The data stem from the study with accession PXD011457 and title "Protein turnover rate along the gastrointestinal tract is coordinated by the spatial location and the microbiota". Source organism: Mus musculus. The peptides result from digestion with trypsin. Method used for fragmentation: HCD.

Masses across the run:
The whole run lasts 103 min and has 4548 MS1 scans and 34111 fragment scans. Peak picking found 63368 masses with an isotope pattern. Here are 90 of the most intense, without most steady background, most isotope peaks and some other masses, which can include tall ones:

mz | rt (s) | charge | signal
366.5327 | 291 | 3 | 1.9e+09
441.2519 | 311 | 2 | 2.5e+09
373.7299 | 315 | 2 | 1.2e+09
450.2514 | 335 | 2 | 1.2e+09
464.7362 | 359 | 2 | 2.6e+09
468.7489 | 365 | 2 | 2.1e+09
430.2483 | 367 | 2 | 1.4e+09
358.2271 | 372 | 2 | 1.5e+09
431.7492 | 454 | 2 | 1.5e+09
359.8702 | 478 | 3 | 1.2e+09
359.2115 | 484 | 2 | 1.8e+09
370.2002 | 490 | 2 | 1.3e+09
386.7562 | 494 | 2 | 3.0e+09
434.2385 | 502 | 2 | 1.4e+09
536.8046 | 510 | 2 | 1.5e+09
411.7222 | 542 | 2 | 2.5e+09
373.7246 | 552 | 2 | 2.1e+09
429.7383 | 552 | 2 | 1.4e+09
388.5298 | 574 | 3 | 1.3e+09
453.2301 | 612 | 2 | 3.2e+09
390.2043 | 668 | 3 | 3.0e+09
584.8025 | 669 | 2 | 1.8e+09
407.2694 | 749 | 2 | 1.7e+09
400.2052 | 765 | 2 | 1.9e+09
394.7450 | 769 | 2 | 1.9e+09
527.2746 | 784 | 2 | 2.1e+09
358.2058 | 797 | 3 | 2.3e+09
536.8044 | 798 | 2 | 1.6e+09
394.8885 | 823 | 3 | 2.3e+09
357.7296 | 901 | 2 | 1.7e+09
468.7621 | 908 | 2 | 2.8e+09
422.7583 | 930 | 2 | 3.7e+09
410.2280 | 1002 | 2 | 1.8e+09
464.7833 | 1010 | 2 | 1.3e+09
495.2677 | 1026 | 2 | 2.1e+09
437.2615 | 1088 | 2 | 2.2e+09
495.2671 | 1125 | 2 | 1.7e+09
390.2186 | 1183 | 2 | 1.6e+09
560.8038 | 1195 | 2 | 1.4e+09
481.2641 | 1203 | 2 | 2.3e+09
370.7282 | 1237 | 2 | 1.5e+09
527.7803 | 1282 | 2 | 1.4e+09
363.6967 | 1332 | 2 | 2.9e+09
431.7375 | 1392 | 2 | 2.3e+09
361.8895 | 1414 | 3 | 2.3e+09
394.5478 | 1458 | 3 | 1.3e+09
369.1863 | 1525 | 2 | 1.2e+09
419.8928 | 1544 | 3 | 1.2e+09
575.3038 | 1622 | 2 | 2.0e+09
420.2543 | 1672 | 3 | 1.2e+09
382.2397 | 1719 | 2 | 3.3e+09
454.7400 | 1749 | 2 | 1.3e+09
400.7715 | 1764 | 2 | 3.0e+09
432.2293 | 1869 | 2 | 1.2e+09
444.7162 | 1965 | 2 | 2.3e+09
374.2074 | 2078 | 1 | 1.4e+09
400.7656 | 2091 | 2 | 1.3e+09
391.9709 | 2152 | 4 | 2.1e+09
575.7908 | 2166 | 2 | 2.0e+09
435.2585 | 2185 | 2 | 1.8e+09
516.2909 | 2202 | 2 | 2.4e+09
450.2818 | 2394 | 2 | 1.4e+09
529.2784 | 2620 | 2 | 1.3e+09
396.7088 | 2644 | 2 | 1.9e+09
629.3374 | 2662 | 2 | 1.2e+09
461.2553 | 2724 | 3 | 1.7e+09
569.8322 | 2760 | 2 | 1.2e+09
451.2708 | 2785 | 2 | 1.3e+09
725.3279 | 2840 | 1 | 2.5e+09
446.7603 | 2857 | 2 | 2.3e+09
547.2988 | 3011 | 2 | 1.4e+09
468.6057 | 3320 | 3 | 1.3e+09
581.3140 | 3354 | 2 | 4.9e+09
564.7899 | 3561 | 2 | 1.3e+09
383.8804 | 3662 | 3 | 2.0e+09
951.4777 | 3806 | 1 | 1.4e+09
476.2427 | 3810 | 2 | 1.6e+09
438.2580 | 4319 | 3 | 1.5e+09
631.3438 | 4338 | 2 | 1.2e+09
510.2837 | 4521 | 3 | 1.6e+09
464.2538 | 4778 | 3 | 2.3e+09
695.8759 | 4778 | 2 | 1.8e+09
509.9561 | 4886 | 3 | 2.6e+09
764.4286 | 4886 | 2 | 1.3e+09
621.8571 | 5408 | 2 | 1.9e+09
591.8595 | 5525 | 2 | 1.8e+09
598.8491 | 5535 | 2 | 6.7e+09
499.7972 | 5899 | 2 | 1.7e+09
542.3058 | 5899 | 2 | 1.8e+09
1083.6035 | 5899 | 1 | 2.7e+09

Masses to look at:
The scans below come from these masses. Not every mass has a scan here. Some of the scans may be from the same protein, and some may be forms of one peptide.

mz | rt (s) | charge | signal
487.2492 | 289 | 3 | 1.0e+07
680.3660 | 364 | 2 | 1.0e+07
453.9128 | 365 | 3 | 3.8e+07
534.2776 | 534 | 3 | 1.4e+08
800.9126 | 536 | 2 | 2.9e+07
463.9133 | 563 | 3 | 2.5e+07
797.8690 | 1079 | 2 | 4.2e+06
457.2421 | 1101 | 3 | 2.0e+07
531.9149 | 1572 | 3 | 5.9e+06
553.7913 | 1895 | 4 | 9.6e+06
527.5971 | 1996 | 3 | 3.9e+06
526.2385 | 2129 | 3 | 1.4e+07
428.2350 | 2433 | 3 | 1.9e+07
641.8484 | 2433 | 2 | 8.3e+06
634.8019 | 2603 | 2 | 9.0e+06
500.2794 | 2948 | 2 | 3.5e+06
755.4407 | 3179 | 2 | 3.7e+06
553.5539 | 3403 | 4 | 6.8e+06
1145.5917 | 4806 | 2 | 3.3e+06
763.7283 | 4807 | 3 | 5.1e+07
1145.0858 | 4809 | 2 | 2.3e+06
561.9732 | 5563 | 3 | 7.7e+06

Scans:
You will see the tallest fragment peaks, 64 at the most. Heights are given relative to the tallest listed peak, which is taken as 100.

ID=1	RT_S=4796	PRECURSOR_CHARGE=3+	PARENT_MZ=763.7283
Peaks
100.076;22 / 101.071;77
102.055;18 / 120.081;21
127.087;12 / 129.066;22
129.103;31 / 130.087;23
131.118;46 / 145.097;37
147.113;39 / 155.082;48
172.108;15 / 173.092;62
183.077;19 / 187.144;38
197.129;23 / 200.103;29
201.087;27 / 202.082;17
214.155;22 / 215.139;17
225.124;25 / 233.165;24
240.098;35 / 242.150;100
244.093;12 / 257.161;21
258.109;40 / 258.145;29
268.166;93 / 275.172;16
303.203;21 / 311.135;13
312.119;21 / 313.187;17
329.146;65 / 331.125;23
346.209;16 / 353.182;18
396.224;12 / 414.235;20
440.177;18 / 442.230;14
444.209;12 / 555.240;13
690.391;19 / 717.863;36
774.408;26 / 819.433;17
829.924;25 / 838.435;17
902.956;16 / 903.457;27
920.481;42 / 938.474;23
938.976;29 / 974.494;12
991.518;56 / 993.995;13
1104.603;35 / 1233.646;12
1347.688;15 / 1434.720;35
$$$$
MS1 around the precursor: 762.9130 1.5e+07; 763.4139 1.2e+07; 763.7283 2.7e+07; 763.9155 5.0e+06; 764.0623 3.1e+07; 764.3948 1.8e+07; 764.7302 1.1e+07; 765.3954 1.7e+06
Matched peaks:
| m/z | ion |
|---|---|
| 242.150 | int. LQ |
| 268.166 | b3-H2O |
| 101.071 | immonium Q |
| 329.146 | int. QAE |
| 173.092 | b2 |
| 991.518 | y9 |
| 155.082 | b2-H2O |
| 920.481 | y8 |
| 258.109 | int. EQ |
| 147.113 | y1 |
| 187.144 | int. TL-CO |
| 145.097 | a2 |
| 717.863 | y13 2+ |
| 240.098 | int. EQ-H2O |
| 1104.603 | y10 |
| 1434.720 | y13 |
| 129.103 | y1-H2O |
| 938.976 | y17 2+ isotope |
| 258.145 | y2-NH3 |
| 200.103 | int. QA |
| 903.457 | y8-NH3 |
| 201.087 | int. AE |
| 774.408 | y14 2+ |
| 829.924 | y15-NH3 2+ |
| 331.125 | int. SNE |
| 938.474 | y17 2+ |
| 197.129 | int. TL-H2O |
| 130.087 | y1-NH3 |
| 214.155 | int. LQ-CO |
| 257.161 | y2-H2O |
| 414.235 | b4 |
| 690.391 | y6 |
| 183.077 | int. AE-H2O |
| 102.055 | immonium E |
| 819.433 | y7 |
| 215.139 | int. TL |
| 313.187 | int. LQA |
| 202.082 | int. SN |
| 838.435 | y15 2+ |
| 902.956 | y16 2+ |
| 275.172 | y2 |
| 346.209 | y3 |
| 1347.688 | y12 |
| 172.108 | int. QA-CO |
| 442.230 | int. LQAE |
| 993.995 | y18-NH3 2+ |
| 311.135 | int. QAE-H2O |
| 244.093 | int. NE |
| 1233.646 | y11 |
| 444.209 | int. LSNE |
| 974.494 | y9-NH3 |
| 396.224 | b4-H2O |
Top hit: ATLQAEQLSNELATERSTAQK
Reliability: secure, 99%

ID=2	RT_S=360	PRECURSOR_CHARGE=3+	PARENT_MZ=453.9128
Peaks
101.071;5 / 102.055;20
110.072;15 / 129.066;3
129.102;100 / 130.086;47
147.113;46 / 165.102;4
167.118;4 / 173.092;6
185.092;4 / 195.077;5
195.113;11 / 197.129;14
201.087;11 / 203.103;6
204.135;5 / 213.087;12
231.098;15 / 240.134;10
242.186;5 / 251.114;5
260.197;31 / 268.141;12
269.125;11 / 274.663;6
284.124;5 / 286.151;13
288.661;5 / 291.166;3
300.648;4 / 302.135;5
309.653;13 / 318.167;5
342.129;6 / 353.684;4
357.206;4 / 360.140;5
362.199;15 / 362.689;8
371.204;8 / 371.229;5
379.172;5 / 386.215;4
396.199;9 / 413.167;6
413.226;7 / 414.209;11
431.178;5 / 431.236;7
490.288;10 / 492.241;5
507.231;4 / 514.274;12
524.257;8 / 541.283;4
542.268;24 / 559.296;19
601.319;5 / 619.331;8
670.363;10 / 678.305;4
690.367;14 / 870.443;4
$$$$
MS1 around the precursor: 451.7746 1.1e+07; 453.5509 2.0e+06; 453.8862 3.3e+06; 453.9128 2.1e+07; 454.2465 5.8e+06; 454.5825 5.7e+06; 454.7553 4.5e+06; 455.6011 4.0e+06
Matched peaks:
| m/z | ion |
|---|---|
| 129.102 | y1-H2O |
| 130.086 | y1-NH3 |
| 147.113 | y1 |
| 260.197 | y2 |
| 542.268 | b4 |
| 102.055 | a1 |
| 231.098 | int. ET |
| 362.199 | b6-H2O 2+ |
| 690.367 | y6 |
| 286.151 | b2 |
| 213.087 | int. ET-H2O |
| 268.141 | b2-H2O |
| 514.274 | a4 |
| 269.125 | b2-NH3 |
| 414.209 | b3 |
| 201.087 | int. AE |
| 670.363 | b5 |
| 490.288 | y4 |
| 396.199 | b3-H2O |
| 371.204 | b6 2+ |
| 619.331 | y5 |
| 362.689 | b6-NH3 2+ |
| 524.257 | b4-H2O |
| 413.226 | int. RQQ |
| 203.103 | int. ET-CO |
| 342.129 | int. ETE-H2O |
| 173.092 | int. AE-CO |
| 242.186 | y2-H2O |
| 371.229 | y3-H2O |
| 302.135 | int. AET |
| 284.124 | int. AET-H2O |
| 431.178 | int. AETE |
| 101.071 | immonium Q |
| 360.140 | int. ETE |
| 601.319 | y5-H2O |
| 870.443 | b7 |
| 386.215 | a3 |
Top hit: ERQQKAETELK
Reliability: secure, 99%

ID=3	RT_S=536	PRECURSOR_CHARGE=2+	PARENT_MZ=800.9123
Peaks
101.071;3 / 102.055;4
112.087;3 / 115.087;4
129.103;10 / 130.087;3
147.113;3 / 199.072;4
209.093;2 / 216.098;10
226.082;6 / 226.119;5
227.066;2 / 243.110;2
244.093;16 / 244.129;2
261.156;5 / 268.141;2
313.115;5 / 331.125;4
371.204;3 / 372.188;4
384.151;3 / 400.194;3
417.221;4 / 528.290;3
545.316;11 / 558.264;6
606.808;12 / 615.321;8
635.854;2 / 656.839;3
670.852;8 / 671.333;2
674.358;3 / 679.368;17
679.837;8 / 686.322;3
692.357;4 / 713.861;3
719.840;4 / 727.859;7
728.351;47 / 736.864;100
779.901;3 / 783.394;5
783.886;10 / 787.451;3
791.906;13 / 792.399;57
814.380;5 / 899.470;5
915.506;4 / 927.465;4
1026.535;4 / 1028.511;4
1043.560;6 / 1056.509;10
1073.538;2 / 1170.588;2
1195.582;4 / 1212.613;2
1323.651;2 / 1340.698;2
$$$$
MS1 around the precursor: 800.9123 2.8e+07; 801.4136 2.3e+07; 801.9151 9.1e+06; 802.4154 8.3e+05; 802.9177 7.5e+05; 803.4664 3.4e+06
Matched peaks:
| m/z | ion |
|---|---|
| 792.399 | parent-NH3 2+ |
| 679.368 | y11 2+ |
| 244.093 | b2 |
| 791.906 | parent-H2O 2+ |
| 606.808 | b10 2+ |
| 545.316 | y4 |
| 1056.509 | b9 |
| 129.103 | y1-H2O |
| 216.098 | a2 |
| 670.852 | y11-NH3 2+ |
| 727.859 | b12 2+ |
| 558.264 | b5 |
| 1043.560 | y8 |
| 226.082 | b2-H2O |
| 814.380 | b7 |
| 261.156 | y2 |
| 899.470 | a8 |
| 313.115 | b3-H2O |
| 927.465 | b8 |
| 1028.511 | a9 |
| 1195.582 | b10-NH3 |
| 102.055 | immonium E |
| 915.506 | y7 |
| 372.188 | y3-NH3 |
| 331.125 | b3 |
| 1026.535 | y8-NH3 |
| 130.087 | y1-NH3 |
| 112.087 | immonium R-NH3 |
| 147.113 | y1 |
| 528.290 | y4-NH3 |
| 371.204 | y3-H2O |
| 674.358 | y5 |
| 686.322 | b6 |
| 384.151 | b4-H2O |
| 101.071 | immonium Q |
| 1323.651 | b11-NH3 |
| 227.066 | b2-NH3 |
| 243.110 | int. QN |
| 1212.613 | b10 |
| 1340.698 | y11-NH3 |
| 244.129 | y2-NH3 |
| 635.854 | y10 2+ |
Top hit: NESARQQLERQNK
Reliability: secure, 99%

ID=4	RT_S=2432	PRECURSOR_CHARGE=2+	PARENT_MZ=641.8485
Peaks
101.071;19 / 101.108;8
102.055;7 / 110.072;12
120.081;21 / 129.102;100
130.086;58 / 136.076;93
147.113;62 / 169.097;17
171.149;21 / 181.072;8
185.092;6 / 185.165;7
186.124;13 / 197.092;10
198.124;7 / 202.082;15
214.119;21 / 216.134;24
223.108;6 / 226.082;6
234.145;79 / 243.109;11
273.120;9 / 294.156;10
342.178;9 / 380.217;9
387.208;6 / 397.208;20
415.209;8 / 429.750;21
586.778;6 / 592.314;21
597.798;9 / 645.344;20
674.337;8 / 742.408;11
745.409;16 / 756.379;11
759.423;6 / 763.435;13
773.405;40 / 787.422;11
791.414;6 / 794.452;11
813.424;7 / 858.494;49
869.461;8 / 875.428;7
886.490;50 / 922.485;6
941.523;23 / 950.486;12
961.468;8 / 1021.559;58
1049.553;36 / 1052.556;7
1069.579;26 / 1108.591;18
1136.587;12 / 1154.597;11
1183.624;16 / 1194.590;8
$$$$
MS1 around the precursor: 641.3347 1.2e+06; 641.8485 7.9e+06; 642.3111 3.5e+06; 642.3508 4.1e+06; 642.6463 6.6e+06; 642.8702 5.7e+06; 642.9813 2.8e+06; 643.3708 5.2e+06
Matched peaks:
| m/z | ion |
|---|---|
| 129.102 | y1-H2O |
| 136.076 | immonium Y |
| 234.145 | y2 |
| 147.113 | y1 |
| 130.086 | y1-NH3 |
| 1021.559 | a8 |
| 886.490 | b7 |
| 858.494 | a7 |
| 773.405 | b6 |
| 1049.553 | b8 |
| 1069.579 | y8 |
| 216.134 | y2-H2O |
| 941.523 | y7 |
| 214.119 | b2 |
| 592.314 | y9 2+ |
| 120.081 | immonium F |
| 645.344 | b5 |
| 397.208 | y3 |
| 101.071 | immonium Q |
| 1108.591 | a9 |
| 1183.624 | y9 |
| 745.409 | a6 |
| 186.124 | a2 |
| 1136.587 | b9 |
| 794.452 | y6 |
| 243.109 | int. NQ |
| 756.379 | b6-NH3 |
| 197.092 | b2-NH3 |
| 342.178 | b3 |
| 869.461 | b7-NH3 |
| 101.108 | immonium K |
| 1052.556 | y8-NH3 |
| 387.208 | b6 2+ |
Top hit: VNQFRQLYSK
Reliability: secure, 99%

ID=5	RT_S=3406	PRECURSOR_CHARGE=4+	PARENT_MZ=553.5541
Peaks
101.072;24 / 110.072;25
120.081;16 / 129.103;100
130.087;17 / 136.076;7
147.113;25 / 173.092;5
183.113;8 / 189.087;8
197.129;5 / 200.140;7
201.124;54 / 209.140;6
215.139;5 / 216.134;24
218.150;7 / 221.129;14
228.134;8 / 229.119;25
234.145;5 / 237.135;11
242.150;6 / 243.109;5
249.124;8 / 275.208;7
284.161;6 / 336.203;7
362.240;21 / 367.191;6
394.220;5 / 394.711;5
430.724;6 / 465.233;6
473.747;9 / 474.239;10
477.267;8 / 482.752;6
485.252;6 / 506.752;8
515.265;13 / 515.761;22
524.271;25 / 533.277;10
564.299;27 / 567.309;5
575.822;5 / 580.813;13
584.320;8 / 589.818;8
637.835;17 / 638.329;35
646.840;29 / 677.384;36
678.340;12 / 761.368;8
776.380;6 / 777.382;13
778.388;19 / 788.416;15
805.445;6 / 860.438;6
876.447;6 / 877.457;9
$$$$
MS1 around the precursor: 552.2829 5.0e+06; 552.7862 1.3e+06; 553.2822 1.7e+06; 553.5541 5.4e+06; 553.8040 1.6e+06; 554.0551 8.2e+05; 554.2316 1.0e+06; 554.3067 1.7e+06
Matched peaks:
| m/z | ion |
|---|---|
| 129.103 | y1-H2O |
| 201.124 | int. LS |
| 677.384 | y6 |
| 638.329 | b11-NH3 2+ |
| 646.840 | b11 2+ |
| 564.299 | y5 |
| 110.072 | immonium H |
| 524.271 | b9-H2O 2+ |
| 147.113 | y1 |
| 101.072 | a1 |
| 216.134 | int. SK |
| 362.240 | y3 |
| 637.835 | b11-H2O 2+ |
| 130.087 | y1-NH3 |
| 788.416 | y7-NH3 |
| 580.813 | b10-H2O 2+ |
| 237.135 | int. HV |
| 474.239 | b8-NH3 2+ |
| 533.277 | b9 2+ |
| 877.457 | b7 |
| 473.747 | b8-H2O 2+ |
| 183.113 | int. LS-H2O |
| 477.267 | y4 |
| 228.134 | int. NL |
| 589.818 | b10 2+ |
| 189.087 | int. ST |
| 761.368 | b6-NH3 |
| 200.140 | int. NL-CO |
| 275.208 | y2 |
| 430.724 | b7-NH3 2+ |
| 209.140 | int. HV-CO |
| 242.150 | int. IQ |
| 805.445 | y7 |
| 482.752 | b8 2+ |
| 860.438 | b7-NH3 |
| 394.711 | y7-NH3 2+ |
| 197.129 | int. TL-H2O |
| 215.139 | int. TL |
| 394.220 | y7-H2O 2+ |
| 243.109 | b2 |
Top hit: QNLERHVSTLNIQLSDSKK at M+1
Reliability: secure, 99%

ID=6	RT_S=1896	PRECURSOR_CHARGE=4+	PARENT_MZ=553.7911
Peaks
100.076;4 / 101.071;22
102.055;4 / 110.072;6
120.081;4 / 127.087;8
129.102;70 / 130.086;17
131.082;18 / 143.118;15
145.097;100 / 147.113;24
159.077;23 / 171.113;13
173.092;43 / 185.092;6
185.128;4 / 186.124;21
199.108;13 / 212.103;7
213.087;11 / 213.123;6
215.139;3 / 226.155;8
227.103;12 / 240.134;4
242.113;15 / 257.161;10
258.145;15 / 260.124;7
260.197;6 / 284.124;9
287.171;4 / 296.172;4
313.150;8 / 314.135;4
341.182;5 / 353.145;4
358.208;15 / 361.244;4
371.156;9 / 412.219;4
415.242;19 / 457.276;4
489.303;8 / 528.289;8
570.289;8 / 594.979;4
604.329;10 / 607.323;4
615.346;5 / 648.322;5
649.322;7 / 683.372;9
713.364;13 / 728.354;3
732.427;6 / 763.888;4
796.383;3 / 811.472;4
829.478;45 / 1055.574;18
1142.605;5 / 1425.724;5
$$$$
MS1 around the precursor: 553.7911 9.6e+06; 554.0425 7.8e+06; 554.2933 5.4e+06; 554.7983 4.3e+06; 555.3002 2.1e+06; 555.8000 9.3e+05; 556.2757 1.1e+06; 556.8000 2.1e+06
Matched peaks:
| m/z | ion |
|---|---|
| 145.097 | a2 |
| 129.102 | y1-H2O |
| 829.478 | y7 |
| 173.092 | b2 |
| 147.113 | y1 |
| 159.077 | int. AS |
| 101.071 | immonium Q |
| 186.124 | int. GK |
| 415.242 | y7 2+ |
| 1055.574 | y9 |
| 131.082 | int. AS-CO |
| 130.086 | y1-NH3 |
| 242.113 | b3-H2O |
| 258.145 | int. SAV |
| 358.208 | int. AGKT |
| 143.118 | int. AV-CO |
| 713.364 | y13 2+ |
| 199.108 | int. TP |
| 171.113 | int. AV |
| 227.103 | int. PE |
| 213.087 | int. PD |
| 257.161 | int. AGK |
| 604.329 | y5 |
| 284.124 | int. PDA |
| 371.156 | int. PDAS |
| 683.372 | int. PKDQTL |
| 226.155 | int. PK |
| 313.150 | b4-H2O |
| 528.289 | y9 2+ |
| 489.303 | y4 |
| 570.289 | b13-H2O 2+ |
| 260.124 | b3 |
| 260.197 | y2 |
| 732.427 | y6 |
| 185.092 | int. SP |
| 1425.724 | y13 |
| 1142.605 | y10 |
| 341.182 | int. PKD |
| 314.135 | int. TPD |
| 607.323 | y11 2+ |
| 412.219 | b5-H2O |
| 240.134 | int. SAV-H2O |
| 763.888 | y14 2+ |
| 361.244 | y3 |
| 287.171 | int. GKT |
| 594.979 | y17 3+ |
| 102.055 | immonium E |
| 811.472 | y7-H2O |
| 215.139 | int. TL |
Top hit: TASAVAGKTPDASPEPKDQTLK
Reliability: secure, 99%

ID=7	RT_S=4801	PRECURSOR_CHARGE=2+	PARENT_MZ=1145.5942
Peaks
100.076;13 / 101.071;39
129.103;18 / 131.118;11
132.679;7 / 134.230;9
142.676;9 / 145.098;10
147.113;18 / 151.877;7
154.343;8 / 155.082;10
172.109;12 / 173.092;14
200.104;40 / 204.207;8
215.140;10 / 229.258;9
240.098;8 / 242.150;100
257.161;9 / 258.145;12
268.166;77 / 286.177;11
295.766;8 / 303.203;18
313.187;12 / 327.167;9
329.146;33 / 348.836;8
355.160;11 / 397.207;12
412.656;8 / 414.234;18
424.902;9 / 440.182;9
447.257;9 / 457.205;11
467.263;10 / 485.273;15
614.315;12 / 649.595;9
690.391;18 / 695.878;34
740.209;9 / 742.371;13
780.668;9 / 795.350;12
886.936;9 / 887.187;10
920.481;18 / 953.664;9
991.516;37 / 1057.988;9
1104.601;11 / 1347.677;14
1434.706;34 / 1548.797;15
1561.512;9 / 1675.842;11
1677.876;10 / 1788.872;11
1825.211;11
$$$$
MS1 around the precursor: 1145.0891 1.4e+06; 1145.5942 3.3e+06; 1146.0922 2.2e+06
Matched peaks:
| m/z | ion |
|---|---|
| 268.166 | b3-H2O |
| 101.071 | immonium Q |
| 991.516 | y9 |
| 1434.706 | y13 |
| 329.146 | int. QAE |
| 147.113 | y1 |
| 690.391 | y6 |
| 129.103 | y1-H2O |
| 414.234 | b4 |
| 920.481 | y8 |
| 485.273 | b5 |
| 1347.677 | y12 |
| 173.092 | b2 |
| 742.371 | b7 |
| 614.315 | b6 |
| 258.145 | y2-NH3 |
| 313.187 | int. LQA |
| 397.207 | b4-NH3 |
| 286.177 | b3 |
| 457.205 | int. QAEQ |
| 1104.601 | y10 |
| 145.098 | a2 |
| 155.082 | b2-H2O |
| 467.263 | b5-H2O |
| 447.257 | y4 |
| 257.161 | y2-H2O |
Top hit: ATLQAEQLSNELATERSTAQK at M+1
Reliability: secure, 99%

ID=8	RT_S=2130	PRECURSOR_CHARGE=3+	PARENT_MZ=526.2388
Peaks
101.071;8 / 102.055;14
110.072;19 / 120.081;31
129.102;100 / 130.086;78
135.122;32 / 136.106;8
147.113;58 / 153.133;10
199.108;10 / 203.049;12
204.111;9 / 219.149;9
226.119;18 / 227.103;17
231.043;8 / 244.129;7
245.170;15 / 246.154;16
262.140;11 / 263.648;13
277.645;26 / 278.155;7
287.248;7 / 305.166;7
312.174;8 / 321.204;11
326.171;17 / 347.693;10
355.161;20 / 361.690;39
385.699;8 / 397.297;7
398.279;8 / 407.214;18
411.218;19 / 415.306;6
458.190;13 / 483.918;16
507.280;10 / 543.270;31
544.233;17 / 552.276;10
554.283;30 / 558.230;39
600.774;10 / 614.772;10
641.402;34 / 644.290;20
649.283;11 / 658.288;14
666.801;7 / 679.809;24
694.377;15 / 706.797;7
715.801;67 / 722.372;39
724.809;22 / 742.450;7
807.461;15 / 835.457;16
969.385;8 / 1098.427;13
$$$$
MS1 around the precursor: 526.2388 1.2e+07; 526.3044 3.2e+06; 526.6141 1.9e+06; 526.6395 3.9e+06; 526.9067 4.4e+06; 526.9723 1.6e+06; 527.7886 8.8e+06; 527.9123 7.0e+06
Matched peaks:
| m/z | ion |
|---|---|
| 129.102 | y1-H2O |
| 130.086 | y1-NH3 |
| 715.801 | b13 2+ |
| 147.113 | y1 |
| 558.230 | b10 2+ |
| 411.218 | y11 3+ |
| 658.288 | b12 2+ |
| 102.055 | immonium E |
| 458.190 | b8 2+ |
| 1098.427 | b10-NH3 |
| 203.049 | a2 |
| 262.140 | y2 |
| 649.283 | b12-H2O 2+ |
| 614.772 | b11 2+ |
| 231.043 | b2 |
| 969.385 | b9-NH3 |
| 706.797 | b13-H2O 2+ |
| 244.129 | y2-H2O |
Top hit: C[Pyro-carbamidomethyl]SDGERARAELSDK
Reliability: uncertain, 40%

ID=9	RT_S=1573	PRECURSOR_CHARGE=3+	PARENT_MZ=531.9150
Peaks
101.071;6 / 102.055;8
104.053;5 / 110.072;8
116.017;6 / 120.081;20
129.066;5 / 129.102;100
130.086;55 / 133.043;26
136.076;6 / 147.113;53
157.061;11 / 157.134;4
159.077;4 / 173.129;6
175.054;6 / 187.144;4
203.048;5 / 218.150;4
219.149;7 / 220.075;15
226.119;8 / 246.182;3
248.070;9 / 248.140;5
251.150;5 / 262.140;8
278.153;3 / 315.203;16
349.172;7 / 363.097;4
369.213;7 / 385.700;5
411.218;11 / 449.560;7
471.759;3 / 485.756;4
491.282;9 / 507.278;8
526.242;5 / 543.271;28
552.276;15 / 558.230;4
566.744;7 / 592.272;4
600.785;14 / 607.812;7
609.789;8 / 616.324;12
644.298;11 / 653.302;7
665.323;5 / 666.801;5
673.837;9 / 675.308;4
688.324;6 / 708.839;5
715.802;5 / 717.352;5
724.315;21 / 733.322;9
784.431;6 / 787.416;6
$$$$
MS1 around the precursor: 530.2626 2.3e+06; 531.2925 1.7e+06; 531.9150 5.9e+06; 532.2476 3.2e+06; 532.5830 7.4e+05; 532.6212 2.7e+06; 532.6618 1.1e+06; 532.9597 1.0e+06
Matched peaks:
| m/z | ion |
|---|---|
| 129.102 | y1-H2O |
| 130.086 | y1-NH3 |
| 147.113 | y1 |
| 133.043 | a1 |
| 724.315 | b13 2+ |
| 220.075 | a2 |
| 616.324 | y11 2+ |
| 411.218 | y11 3+ |
| 248.070 | b2 |
| 673.837 | y12 2+ |
| 102.055 | immonium E |
| 262.140 | y2 |
| 449.560 | y12 3+ |
| 566.744 | b10 2+ |
| 349.172 | y3 |
| 607.812 | y11-NH3 2+ |
| 717.352 | y13 2+ |
| 708.839 | y13-NH3 2+ |
| 526.242 | parent-NH3 3+ |
| 666.801 | b12 2+ |
| 715.802 | b13-NH3 2+ |
| 665.323 | y12-NH3 2+ |
| 558.230 | b10-NH3 2+ |
| 363.097 | b3 |
Top hit: C[Carbamidomethyl]SDGERARAELSDK
Reliability: secure, 99%

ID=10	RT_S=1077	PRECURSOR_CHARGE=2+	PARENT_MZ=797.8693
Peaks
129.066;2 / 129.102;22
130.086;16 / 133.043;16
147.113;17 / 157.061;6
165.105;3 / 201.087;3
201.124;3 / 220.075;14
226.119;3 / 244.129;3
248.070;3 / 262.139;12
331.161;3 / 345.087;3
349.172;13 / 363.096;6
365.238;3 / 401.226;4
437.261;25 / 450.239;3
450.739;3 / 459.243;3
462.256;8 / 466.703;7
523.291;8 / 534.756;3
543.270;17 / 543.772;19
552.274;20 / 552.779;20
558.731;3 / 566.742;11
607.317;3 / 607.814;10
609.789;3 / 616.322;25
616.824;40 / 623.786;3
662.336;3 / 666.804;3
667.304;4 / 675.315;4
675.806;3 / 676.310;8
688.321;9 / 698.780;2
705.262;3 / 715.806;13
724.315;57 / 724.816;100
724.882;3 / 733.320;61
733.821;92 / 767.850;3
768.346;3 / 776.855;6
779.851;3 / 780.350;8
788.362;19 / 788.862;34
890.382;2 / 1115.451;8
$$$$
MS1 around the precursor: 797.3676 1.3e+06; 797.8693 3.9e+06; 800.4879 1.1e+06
Matched peaks:
| m/z | ion |
|---|---|
| 724.816 | b13 2+ isotope |
| 724.315 | b13 2+ |
| 616.824 | y11 2+ isotope |
| 788.862 | parent-NH3 2+ |
| 616.322 | y11 2+ |
| 129.102 | y1-H2O |
| 788.362 | parent-H2O 2+ |
| 147.113 | y1 |
| 130.086 | y1-NH3 |
| 133.043 | a1 |
| 220.075 | a2 |
| 349.172 | y3 |
| 715.806 | b13-NH3 2+ |
| 262.139 | y2 |
| 566.742 | b10 2+ |
| 607.814 | y11-NH3 2+ |
| 1115.451 | b10-NH3 |
| 523.291 | y9 2+ |
| 462.256 | y4 |
| 466.703 | b8 2+ |
| 363.096 | b3 |
| 667.304 | b12 2+ isotope |
| 705.262 | b6 |
| 248.070 | b2 |
| 607.317 | y11-H2O 2+ |
| 345.087 | b3-H2O |
| 662.336 | y6 |
| 244.129 | y2-H2O |
| 331.161 | y3-H2O |
| 666.804 | b12 2+ |
Top hit: C[Carbamidomethyl]SDGERARAELSDK at M+1
Reliability: secure, 99%

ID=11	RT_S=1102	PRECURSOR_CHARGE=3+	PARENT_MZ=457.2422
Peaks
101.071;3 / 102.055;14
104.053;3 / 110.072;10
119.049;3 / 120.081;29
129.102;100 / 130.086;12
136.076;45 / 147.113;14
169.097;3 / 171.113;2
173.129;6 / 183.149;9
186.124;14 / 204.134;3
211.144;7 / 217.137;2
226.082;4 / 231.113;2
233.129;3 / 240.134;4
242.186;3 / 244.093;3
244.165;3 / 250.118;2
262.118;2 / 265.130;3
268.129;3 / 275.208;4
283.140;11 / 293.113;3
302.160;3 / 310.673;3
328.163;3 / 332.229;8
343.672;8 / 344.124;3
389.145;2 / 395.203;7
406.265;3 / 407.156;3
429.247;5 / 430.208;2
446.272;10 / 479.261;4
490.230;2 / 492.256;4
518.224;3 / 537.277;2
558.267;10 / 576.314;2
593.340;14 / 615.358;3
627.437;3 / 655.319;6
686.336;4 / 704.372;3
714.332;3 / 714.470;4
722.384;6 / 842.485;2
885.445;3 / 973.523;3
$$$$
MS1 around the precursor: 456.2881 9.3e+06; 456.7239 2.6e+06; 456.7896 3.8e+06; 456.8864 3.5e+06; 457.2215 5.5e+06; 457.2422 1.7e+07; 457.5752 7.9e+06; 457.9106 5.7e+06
Matched peaks:
| m/z | ion |
|---|---|
| 129.102 | y1-H2O |
| 136.076 | immonium Y |
| 120.081 | immonium F |
| 593.340 | y5 |
| 102.055 | immonium E |
| 147.113 | y1 |
| 130.086 | y1-NH3 |
| 446.272 | y4 |
| 332.229 | y3 |
| 722.384 | y6 |
| 429.247 | y4-NH3 |
| 275.208 | y2 |
| 704.372 | y6-H2O |
| 407.156 | int. ENY |
| 885.445 | y7 |
| 242.186 | b2 |
| 576.314 | y5-NH3 |
| 389.145 | int. ENY-H2O |
Top hit: IKENYEFNGKK
Reliability: secure, 99%
Probably mixed in: GAYREHPYGRY/3 at m/z 456.89, with y3 395.203, y4 558.267, y5 655.319, b6 714.332

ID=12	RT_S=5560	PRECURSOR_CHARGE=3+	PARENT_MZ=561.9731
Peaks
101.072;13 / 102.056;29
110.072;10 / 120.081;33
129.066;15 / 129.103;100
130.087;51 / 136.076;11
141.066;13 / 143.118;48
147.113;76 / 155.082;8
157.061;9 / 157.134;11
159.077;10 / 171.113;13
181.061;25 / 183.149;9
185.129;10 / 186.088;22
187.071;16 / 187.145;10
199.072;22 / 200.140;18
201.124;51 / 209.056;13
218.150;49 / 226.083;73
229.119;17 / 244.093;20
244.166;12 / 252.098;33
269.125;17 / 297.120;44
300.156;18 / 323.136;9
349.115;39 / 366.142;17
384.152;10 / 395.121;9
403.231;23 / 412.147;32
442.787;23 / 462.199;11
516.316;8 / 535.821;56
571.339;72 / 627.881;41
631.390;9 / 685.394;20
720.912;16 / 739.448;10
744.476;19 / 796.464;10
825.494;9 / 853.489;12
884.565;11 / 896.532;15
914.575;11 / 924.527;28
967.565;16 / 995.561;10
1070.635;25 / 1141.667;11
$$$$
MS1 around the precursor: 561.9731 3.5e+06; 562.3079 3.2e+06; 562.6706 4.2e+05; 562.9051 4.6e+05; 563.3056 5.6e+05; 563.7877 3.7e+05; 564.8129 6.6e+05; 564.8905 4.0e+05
Matched peaks:
| m/z | ion |
|---|---|
| 129.103 | y1-H2O |
| 147.113 | y1 |
| 226.083 | b2-H2O |
| 571.339 | y11 2+ |
| 535.821 | y10 2+ |
| 130.087 | y1-NH3 |
| 201.124 | y2-NH3 |
| 218.150 | y2 |
| 143.118 | int. LG-CO |
| 297.120 | b3-H2O |
| 627.881 | y12 2+ |
| 412.147 | b4-H2O |
| 102.056 | a1 |
| 1070.635 | y10 |
| 442.787 | y8 2+ |
| 403.231 | y4 |
| 186.088 | int. NA |
| 244.093 | b2 |
| 685.394 | y13 2+ |
| 300.156 | int. ADL |
| 200.140 | y2-H2O |
| 229.119 | int. DL |
| 720.912 | y14 2+ |
| 187.071 | int. AD |
| 129.066 | int. AG |
| 171.113 | int. LG |
| 101.072 | immonium Q |
| 157.134 | int. LA-CO |
| 884.565 | y8 |
| 1141.667 | y11 |
| 185.129 | int. LA |
| 159.077 | int. AD-CO |
| 516.316 | y5 |
Top hit: ENADLAGELRVLGQAK
Reliability: secure, 99%

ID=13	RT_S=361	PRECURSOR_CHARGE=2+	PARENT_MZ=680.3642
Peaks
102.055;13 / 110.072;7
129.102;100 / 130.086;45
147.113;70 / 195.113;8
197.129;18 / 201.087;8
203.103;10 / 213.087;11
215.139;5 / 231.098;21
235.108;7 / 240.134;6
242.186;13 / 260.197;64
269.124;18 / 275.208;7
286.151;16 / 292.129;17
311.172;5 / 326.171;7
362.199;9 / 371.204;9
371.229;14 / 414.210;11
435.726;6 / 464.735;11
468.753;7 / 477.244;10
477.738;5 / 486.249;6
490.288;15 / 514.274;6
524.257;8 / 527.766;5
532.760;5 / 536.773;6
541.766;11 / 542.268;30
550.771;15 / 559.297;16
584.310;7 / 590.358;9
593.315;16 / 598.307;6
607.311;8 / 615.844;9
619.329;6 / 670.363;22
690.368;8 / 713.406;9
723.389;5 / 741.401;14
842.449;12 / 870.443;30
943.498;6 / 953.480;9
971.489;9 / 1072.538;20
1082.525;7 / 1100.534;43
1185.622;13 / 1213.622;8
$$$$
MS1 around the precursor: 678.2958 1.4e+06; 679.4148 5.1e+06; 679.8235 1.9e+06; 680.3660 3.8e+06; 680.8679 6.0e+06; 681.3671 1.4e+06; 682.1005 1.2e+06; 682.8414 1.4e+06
Same neutral mass as scan 2, at another charge and at about the same time. Shared peaks include scan 2's b5, b6 2+, b7, y1, y2, y4, y5 and y6.
Matched peaks:
| m/z | ion |
|---|---|
| 129.102 | y1-H2O |
| 147.113 | y1 |
| 260.197 | y2 |
| 130.086 | y1-NH3 |
| 1100.534 | b9 |
| 542.268 | b4 |
| 870.443 | b7 |
| 670.363 | b5 |
| 231.098 | int. ET |
| 1072.538 | a9 |
| 269.124 | b2-NH3 |
| 286.151 | b2 |
| 490.288 | y4 |
| 550.771 | b9 2+ |
| 741.401 | b6 |
| 371.229 | y3-H2O |
| 102.055 | a1 |
| 242.186 | y2-H2O |
| 1185.622 | a10 |
| 842.449 | a7 |
| 213.087 | int. ET-H2O |
| 541.766 | b9-H2O 2+ |
| 414.210 | b3 |
| 203.103 | int. ET-CO |
| 477.244 | b8-H2O 2+ |
| 362.199 | b6-H2O 2+ |
| 371.204 | b6 2+ |
| 953.480 | b8-H2O |
| 971.489 | b8 |
| 615.844 | y10 2+ |
| 713.406 | a6 |
| 690.368 | y6 |
| 1213.622 | b10 |
| 607.311 | b10 2+ |
| 201.087 | int. AE |
| 524.257 | b4-H2O |
| 1082.525 | b9-H2O |
| 435.726 | b7 2+ |
| 514.274 | a4 |
| 943.498 | a8 |
| 619.329 | y5 |
| 598.307 | b10-H2O 2+ |
| 486.249 | b8 2+ |
| 723.389 | b6-H2O |
| 477.738 | b8-NH3 2+ |
Top hit: ERQQKAETELK
Reliability: secure, 99%

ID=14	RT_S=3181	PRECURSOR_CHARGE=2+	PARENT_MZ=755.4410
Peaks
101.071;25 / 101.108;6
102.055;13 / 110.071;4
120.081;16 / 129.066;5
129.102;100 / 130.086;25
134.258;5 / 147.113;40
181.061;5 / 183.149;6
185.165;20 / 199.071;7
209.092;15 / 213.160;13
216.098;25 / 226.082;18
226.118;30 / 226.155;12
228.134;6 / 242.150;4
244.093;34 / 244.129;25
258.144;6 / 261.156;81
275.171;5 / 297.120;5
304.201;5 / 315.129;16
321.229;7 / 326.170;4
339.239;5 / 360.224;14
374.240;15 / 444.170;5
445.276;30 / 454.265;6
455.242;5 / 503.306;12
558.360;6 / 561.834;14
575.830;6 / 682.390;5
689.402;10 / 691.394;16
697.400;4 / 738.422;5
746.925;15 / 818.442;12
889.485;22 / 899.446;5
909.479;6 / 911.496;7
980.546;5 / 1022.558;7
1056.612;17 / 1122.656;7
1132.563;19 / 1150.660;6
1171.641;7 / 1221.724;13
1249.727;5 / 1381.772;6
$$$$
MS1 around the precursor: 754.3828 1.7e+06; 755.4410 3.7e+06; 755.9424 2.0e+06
Matched peaks:
| m/z | ion |
|---|---|
| 129.102 | y1-H2O |
| 261.156 | y2 |
| 147.113 | y1 |
| 244.129 | y2-NH3 |
| 101.071 | immonium Q |
| 130.086 | y1-NH3 |
| 1056.612 | y9 |
| 691.394 | y12 2+ |
| 746.925 | parent-NH3 2+ |
| 360.224 | y3 |
| 1221.724 | a11 |
| 102.055 | immonium E |
| 226.155 | b2 |
| 321.229 | b3-H2O |
| 1122.656 | a10 |
| 1171.641 | y10 |
| 1381.772 | y12 |
| 101.108 | a1 |
| 575.830 | b10 2+ |
| 454.265 | b4 |
| 1150.660 | b10 |
| 738.422 | b6 |
| 1249.727 | b11 |
| 682.390 | b12 2+ |
| 339.239 | b3 |
| 980.546 | b8 |
| 326.170 | int. PID |
Top hit: KPIDQRLEGIVNK
Reliability: secure, 99%

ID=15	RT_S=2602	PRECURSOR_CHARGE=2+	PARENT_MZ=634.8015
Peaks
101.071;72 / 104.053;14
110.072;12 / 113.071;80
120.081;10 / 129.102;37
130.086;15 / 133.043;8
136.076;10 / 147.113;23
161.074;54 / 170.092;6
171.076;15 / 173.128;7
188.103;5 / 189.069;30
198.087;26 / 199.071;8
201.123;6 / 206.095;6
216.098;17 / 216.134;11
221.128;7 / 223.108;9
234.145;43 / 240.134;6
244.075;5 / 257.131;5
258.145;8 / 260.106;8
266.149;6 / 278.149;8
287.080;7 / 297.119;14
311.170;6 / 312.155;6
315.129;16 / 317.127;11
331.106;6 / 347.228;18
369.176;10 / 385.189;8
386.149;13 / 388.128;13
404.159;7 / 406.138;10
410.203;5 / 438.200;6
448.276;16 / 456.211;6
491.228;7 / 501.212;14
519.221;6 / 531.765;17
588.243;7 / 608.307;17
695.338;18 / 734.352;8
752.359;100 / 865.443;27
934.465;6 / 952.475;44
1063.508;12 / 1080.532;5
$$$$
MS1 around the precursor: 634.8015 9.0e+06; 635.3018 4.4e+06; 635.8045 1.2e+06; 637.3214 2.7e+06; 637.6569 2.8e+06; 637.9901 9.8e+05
Matched peaks:
| m/z | ion |
|---|---|
| 752.359 | y7 |
| 101.071 | immonium Q |
| 161.074 | a2 |
| 952.475 | y9 |
| 234.145 | y2 |
| 129.102 | y1-H2O |
| 189.069 | b2 |
| 865.443 | y8 |
| 198.087 | int. QS-H2O |
| 147.113 | y1 |
| 347.228 | y3 |
| 695.338 | y6 |
| 608.307 | y5 |
| 531.765 | y10-H2O 2+ |
| 216.098 | int. QS |
| 448.276 | y4 |
| 130.086 | y1-NH3 |
| 104.053 | immonium M |
| 386.149 | b4-H2O |
| 1063.508 | y10-NH3 |
| 317.127 | b3 |
| 216.134 | y2-H2O |
| 406.138 | int. GSC[Carbamidomethyl]T |
| 133.043 | immonium C(cam) |
| 734.352 | y7-H2O |
| 260.106 | int. MQ |
| 258.145 | int. SLG |
| 173.128 | int. SL-CO |
| 404.159 | b4 |
| 201.123 | int. SL |
| 240.134 | int. SLG-H2O |
| 934.465 | y9-H2O |
| 188.103 | int. QS-CO |
| 1080.532 | y10 |
Top hit: GMQSLGSC[Carbamidomethyl]TISK
Reliability: secure, 99%

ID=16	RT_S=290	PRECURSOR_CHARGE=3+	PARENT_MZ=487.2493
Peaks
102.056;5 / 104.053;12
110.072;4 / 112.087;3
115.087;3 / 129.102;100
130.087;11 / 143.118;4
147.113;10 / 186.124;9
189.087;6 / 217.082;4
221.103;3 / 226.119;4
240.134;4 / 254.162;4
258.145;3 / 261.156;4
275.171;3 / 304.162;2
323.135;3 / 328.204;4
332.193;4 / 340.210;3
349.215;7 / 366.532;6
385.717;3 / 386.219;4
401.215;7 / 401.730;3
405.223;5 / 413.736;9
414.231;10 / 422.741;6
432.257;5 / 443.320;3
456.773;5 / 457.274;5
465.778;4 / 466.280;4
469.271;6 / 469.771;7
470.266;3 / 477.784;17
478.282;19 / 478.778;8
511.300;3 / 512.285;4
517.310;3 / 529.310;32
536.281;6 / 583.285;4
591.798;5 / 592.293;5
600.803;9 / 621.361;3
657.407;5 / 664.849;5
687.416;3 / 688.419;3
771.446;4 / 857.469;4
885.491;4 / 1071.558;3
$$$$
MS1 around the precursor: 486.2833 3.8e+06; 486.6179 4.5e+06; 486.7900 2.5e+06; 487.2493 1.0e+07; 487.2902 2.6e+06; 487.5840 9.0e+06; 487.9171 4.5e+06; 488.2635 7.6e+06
Matched peaks:
| m/z | ion |
|---|---|
| 129.102 | y1-H2O |
| 529.310 | y4 |
| 104.053 | immonium M |
| 130.087 | y1-NH3 |
| 147.113 | y1 |
| 600.803 | y10 2+ |
| 536.281 | y9 2+ |
| 432.257 | y3 |
| 102.056 | immonium E |
| 592.293 | y10-NH3 2+ |
| 664.849 | y11 2+ |
| 591.798 | y10-H2O 2+ |
| 657.407 | y5 |
| 885.491 | y7 |
| 512.285 | y4-NH3 |
| 771.446 | y6 |
| 258.145 | y2-H2O |
| 1071.558 | y9 |
| 112.087 | immonium R-NH3 |
| 511.300 | y4-H2O |
Top hit: MKEGENNKPREK
Reliability: secure, 99%

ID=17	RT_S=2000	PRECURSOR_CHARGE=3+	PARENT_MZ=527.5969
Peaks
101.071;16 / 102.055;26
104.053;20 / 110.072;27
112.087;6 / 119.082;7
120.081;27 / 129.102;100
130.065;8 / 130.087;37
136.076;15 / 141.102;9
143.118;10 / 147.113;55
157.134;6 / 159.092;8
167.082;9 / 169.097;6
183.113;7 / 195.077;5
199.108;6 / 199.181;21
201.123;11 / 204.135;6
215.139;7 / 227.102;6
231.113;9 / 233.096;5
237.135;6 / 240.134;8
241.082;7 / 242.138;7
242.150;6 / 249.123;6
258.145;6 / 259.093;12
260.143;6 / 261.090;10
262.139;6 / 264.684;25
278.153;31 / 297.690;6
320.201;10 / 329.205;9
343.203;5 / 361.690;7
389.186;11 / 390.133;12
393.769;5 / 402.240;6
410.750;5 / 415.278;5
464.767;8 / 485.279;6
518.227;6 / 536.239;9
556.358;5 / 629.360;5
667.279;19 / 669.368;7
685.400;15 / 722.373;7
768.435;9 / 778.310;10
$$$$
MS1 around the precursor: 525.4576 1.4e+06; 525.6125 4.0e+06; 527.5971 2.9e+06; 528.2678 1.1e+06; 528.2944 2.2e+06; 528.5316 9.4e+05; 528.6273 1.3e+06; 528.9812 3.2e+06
Matched peaks:
| m/z | ion |
|---|---|
| 129.102 | y1-H2O |
| 147.113 | y1 |
| 130.087 | y1-NH3 |
| 278.153 | y2 |
| 102.055 | immonium E |
| 104.053 | immonium M |
| 667.279 | y5 |
| 101.071 | immonium Q |
| 685.400 | b6 |
| 390.133 | int. MEE |
| 389.186 | y3-H2O |
| 778.310 | y6-NH3 |
| 536.239 | y4 |
| 768.435 | b7-H2O |
| 199.108 | b2-NH3 |
| 112.087 | immonium R-NH3 |
| 518.227 | y4-H2O |
| 260.143 | y2-H2O |
| 556.358 | b5 |
| 343.203 | b6 2+ |
Top hit: SKRALETQMEEMK
Reliability: secure, 99%

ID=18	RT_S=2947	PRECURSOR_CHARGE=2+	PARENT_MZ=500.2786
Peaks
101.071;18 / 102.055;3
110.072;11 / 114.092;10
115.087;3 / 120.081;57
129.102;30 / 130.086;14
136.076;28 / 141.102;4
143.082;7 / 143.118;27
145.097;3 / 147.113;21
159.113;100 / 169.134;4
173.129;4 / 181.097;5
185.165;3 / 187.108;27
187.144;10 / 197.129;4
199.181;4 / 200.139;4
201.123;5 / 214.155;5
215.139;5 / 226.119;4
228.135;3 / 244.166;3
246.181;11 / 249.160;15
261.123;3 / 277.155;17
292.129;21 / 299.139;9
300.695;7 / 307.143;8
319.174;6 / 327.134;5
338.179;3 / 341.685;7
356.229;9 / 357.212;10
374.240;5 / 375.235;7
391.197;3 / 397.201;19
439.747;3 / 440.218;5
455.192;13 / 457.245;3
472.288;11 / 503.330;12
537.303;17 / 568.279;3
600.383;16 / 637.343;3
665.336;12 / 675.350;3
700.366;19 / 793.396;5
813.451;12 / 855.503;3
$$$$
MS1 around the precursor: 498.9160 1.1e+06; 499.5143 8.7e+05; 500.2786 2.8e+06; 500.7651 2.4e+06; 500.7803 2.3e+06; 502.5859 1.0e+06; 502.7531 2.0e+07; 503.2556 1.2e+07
Matched peaks:
| m/z | ion |
|---|---|
| 159.113 | a2 |
| 129.102 | y1-H2O |
| 136.076 | immonium Y |
| 187.108 | b2 |
| 147.113 | y1 |
| 700.366 | y5 |
| 101.071 | immonium Q |
| 537.303 | y4 |
| 130.086 | y1-NH3 |
| 455.192 | int. YYQ |
| 813.451 | y6 |
| 246.181 | y2 |
| 357.212 | y3-NH3 |
| 356.229 | y3-H2O |
| 374.240 | y3 |
| 440.218 | int. IYY |
| 391.197 | int. YQV |
| 568.279 | int. IYYQ |
Top hit: SVIYYQVK
Reliability: secure, 99%
Probably mixed in: IEREHQISSGDFPSLRK/4 at m/z 500.51, with y4 503.330, y5 600.383, b5 665.336, b6 793.396

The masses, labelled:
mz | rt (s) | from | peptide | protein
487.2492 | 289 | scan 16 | MKEGENNKPREK | Cbx5
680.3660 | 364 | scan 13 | ERQQKAETELK | Myh11
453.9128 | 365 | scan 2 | ERQQKAETELK | Myh11
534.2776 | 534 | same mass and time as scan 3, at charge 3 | NESARQQLERQNK | Myh11
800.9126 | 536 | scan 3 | NESARQQLERQNK | Myh11
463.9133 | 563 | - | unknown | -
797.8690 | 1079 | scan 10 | C[Carbamidomethyl]SDGERARAELSDK at M+1 | Myh11
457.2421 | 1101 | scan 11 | IKENYEFNGKK | Slc27a2
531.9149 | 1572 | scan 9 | C[Carbamidomethyl]SDGERARAELSDK | Myh11
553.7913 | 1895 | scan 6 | TASAVAGKTPDASPEPKDQTLK | Psmd1
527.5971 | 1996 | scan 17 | SKRALETQMEEMK | Myh11
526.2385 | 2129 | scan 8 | C[Pyro-carbamidomethyl]SDGERARAELSDK (only a guess) | Myh11, if the peptide is right
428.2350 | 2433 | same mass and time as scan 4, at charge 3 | VNQFRQLYSK | Psmd1
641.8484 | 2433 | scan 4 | VNQFRQLYSK | Psmd1
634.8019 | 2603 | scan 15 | GMQSLGSC[Carbamidomethyl]TISK | Dock1
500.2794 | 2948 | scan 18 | SVIYYQVK | Dock1
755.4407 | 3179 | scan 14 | KPIDQRLEGIVNK | Psmd1
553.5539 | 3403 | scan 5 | QNLERHVSTLNIQLSDSKK at M+1 | Myh11
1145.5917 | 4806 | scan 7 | ATLQAEQLSNELATERSTAQK at M+1 | Myh11
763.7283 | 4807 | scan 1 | ATLQAEQLSNELATERSTAQK | Myh11
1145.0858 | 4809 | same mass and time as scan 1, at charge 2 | ATLQAEQLSNELATERSTAQK | Myh11
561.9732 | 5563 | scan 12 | ENADLAGELRVLGQAK | Myh11

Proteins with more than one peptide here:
- Scans 1, 2, 3, 5, 7, 9, 10, 12, 13 and 17: 7 peptides of Myosin-11 (Myh11, O08638). These scans cover residues 866-876, 1232-1247, 1268-1281, 1360-1378, 1533-1545 and 1762-1795 of its 1972 residues. Scan 8 may belong here too.
- Scans 4, 6 and 14: 3 peptides of 26S proteasome non-ATPase regulatory subunit 1 (Psmd1, Q3TXS7). These scans cover residues 124-136, 303-324 and 706-715 of its 953 residues.
- Scans 15 and 18: 2 peptides of Dedicator of cytokinesis protein 1 (Dock1, Q8BUR4). These scans cover residues 480-487 and 588-599 of its 1865 residues.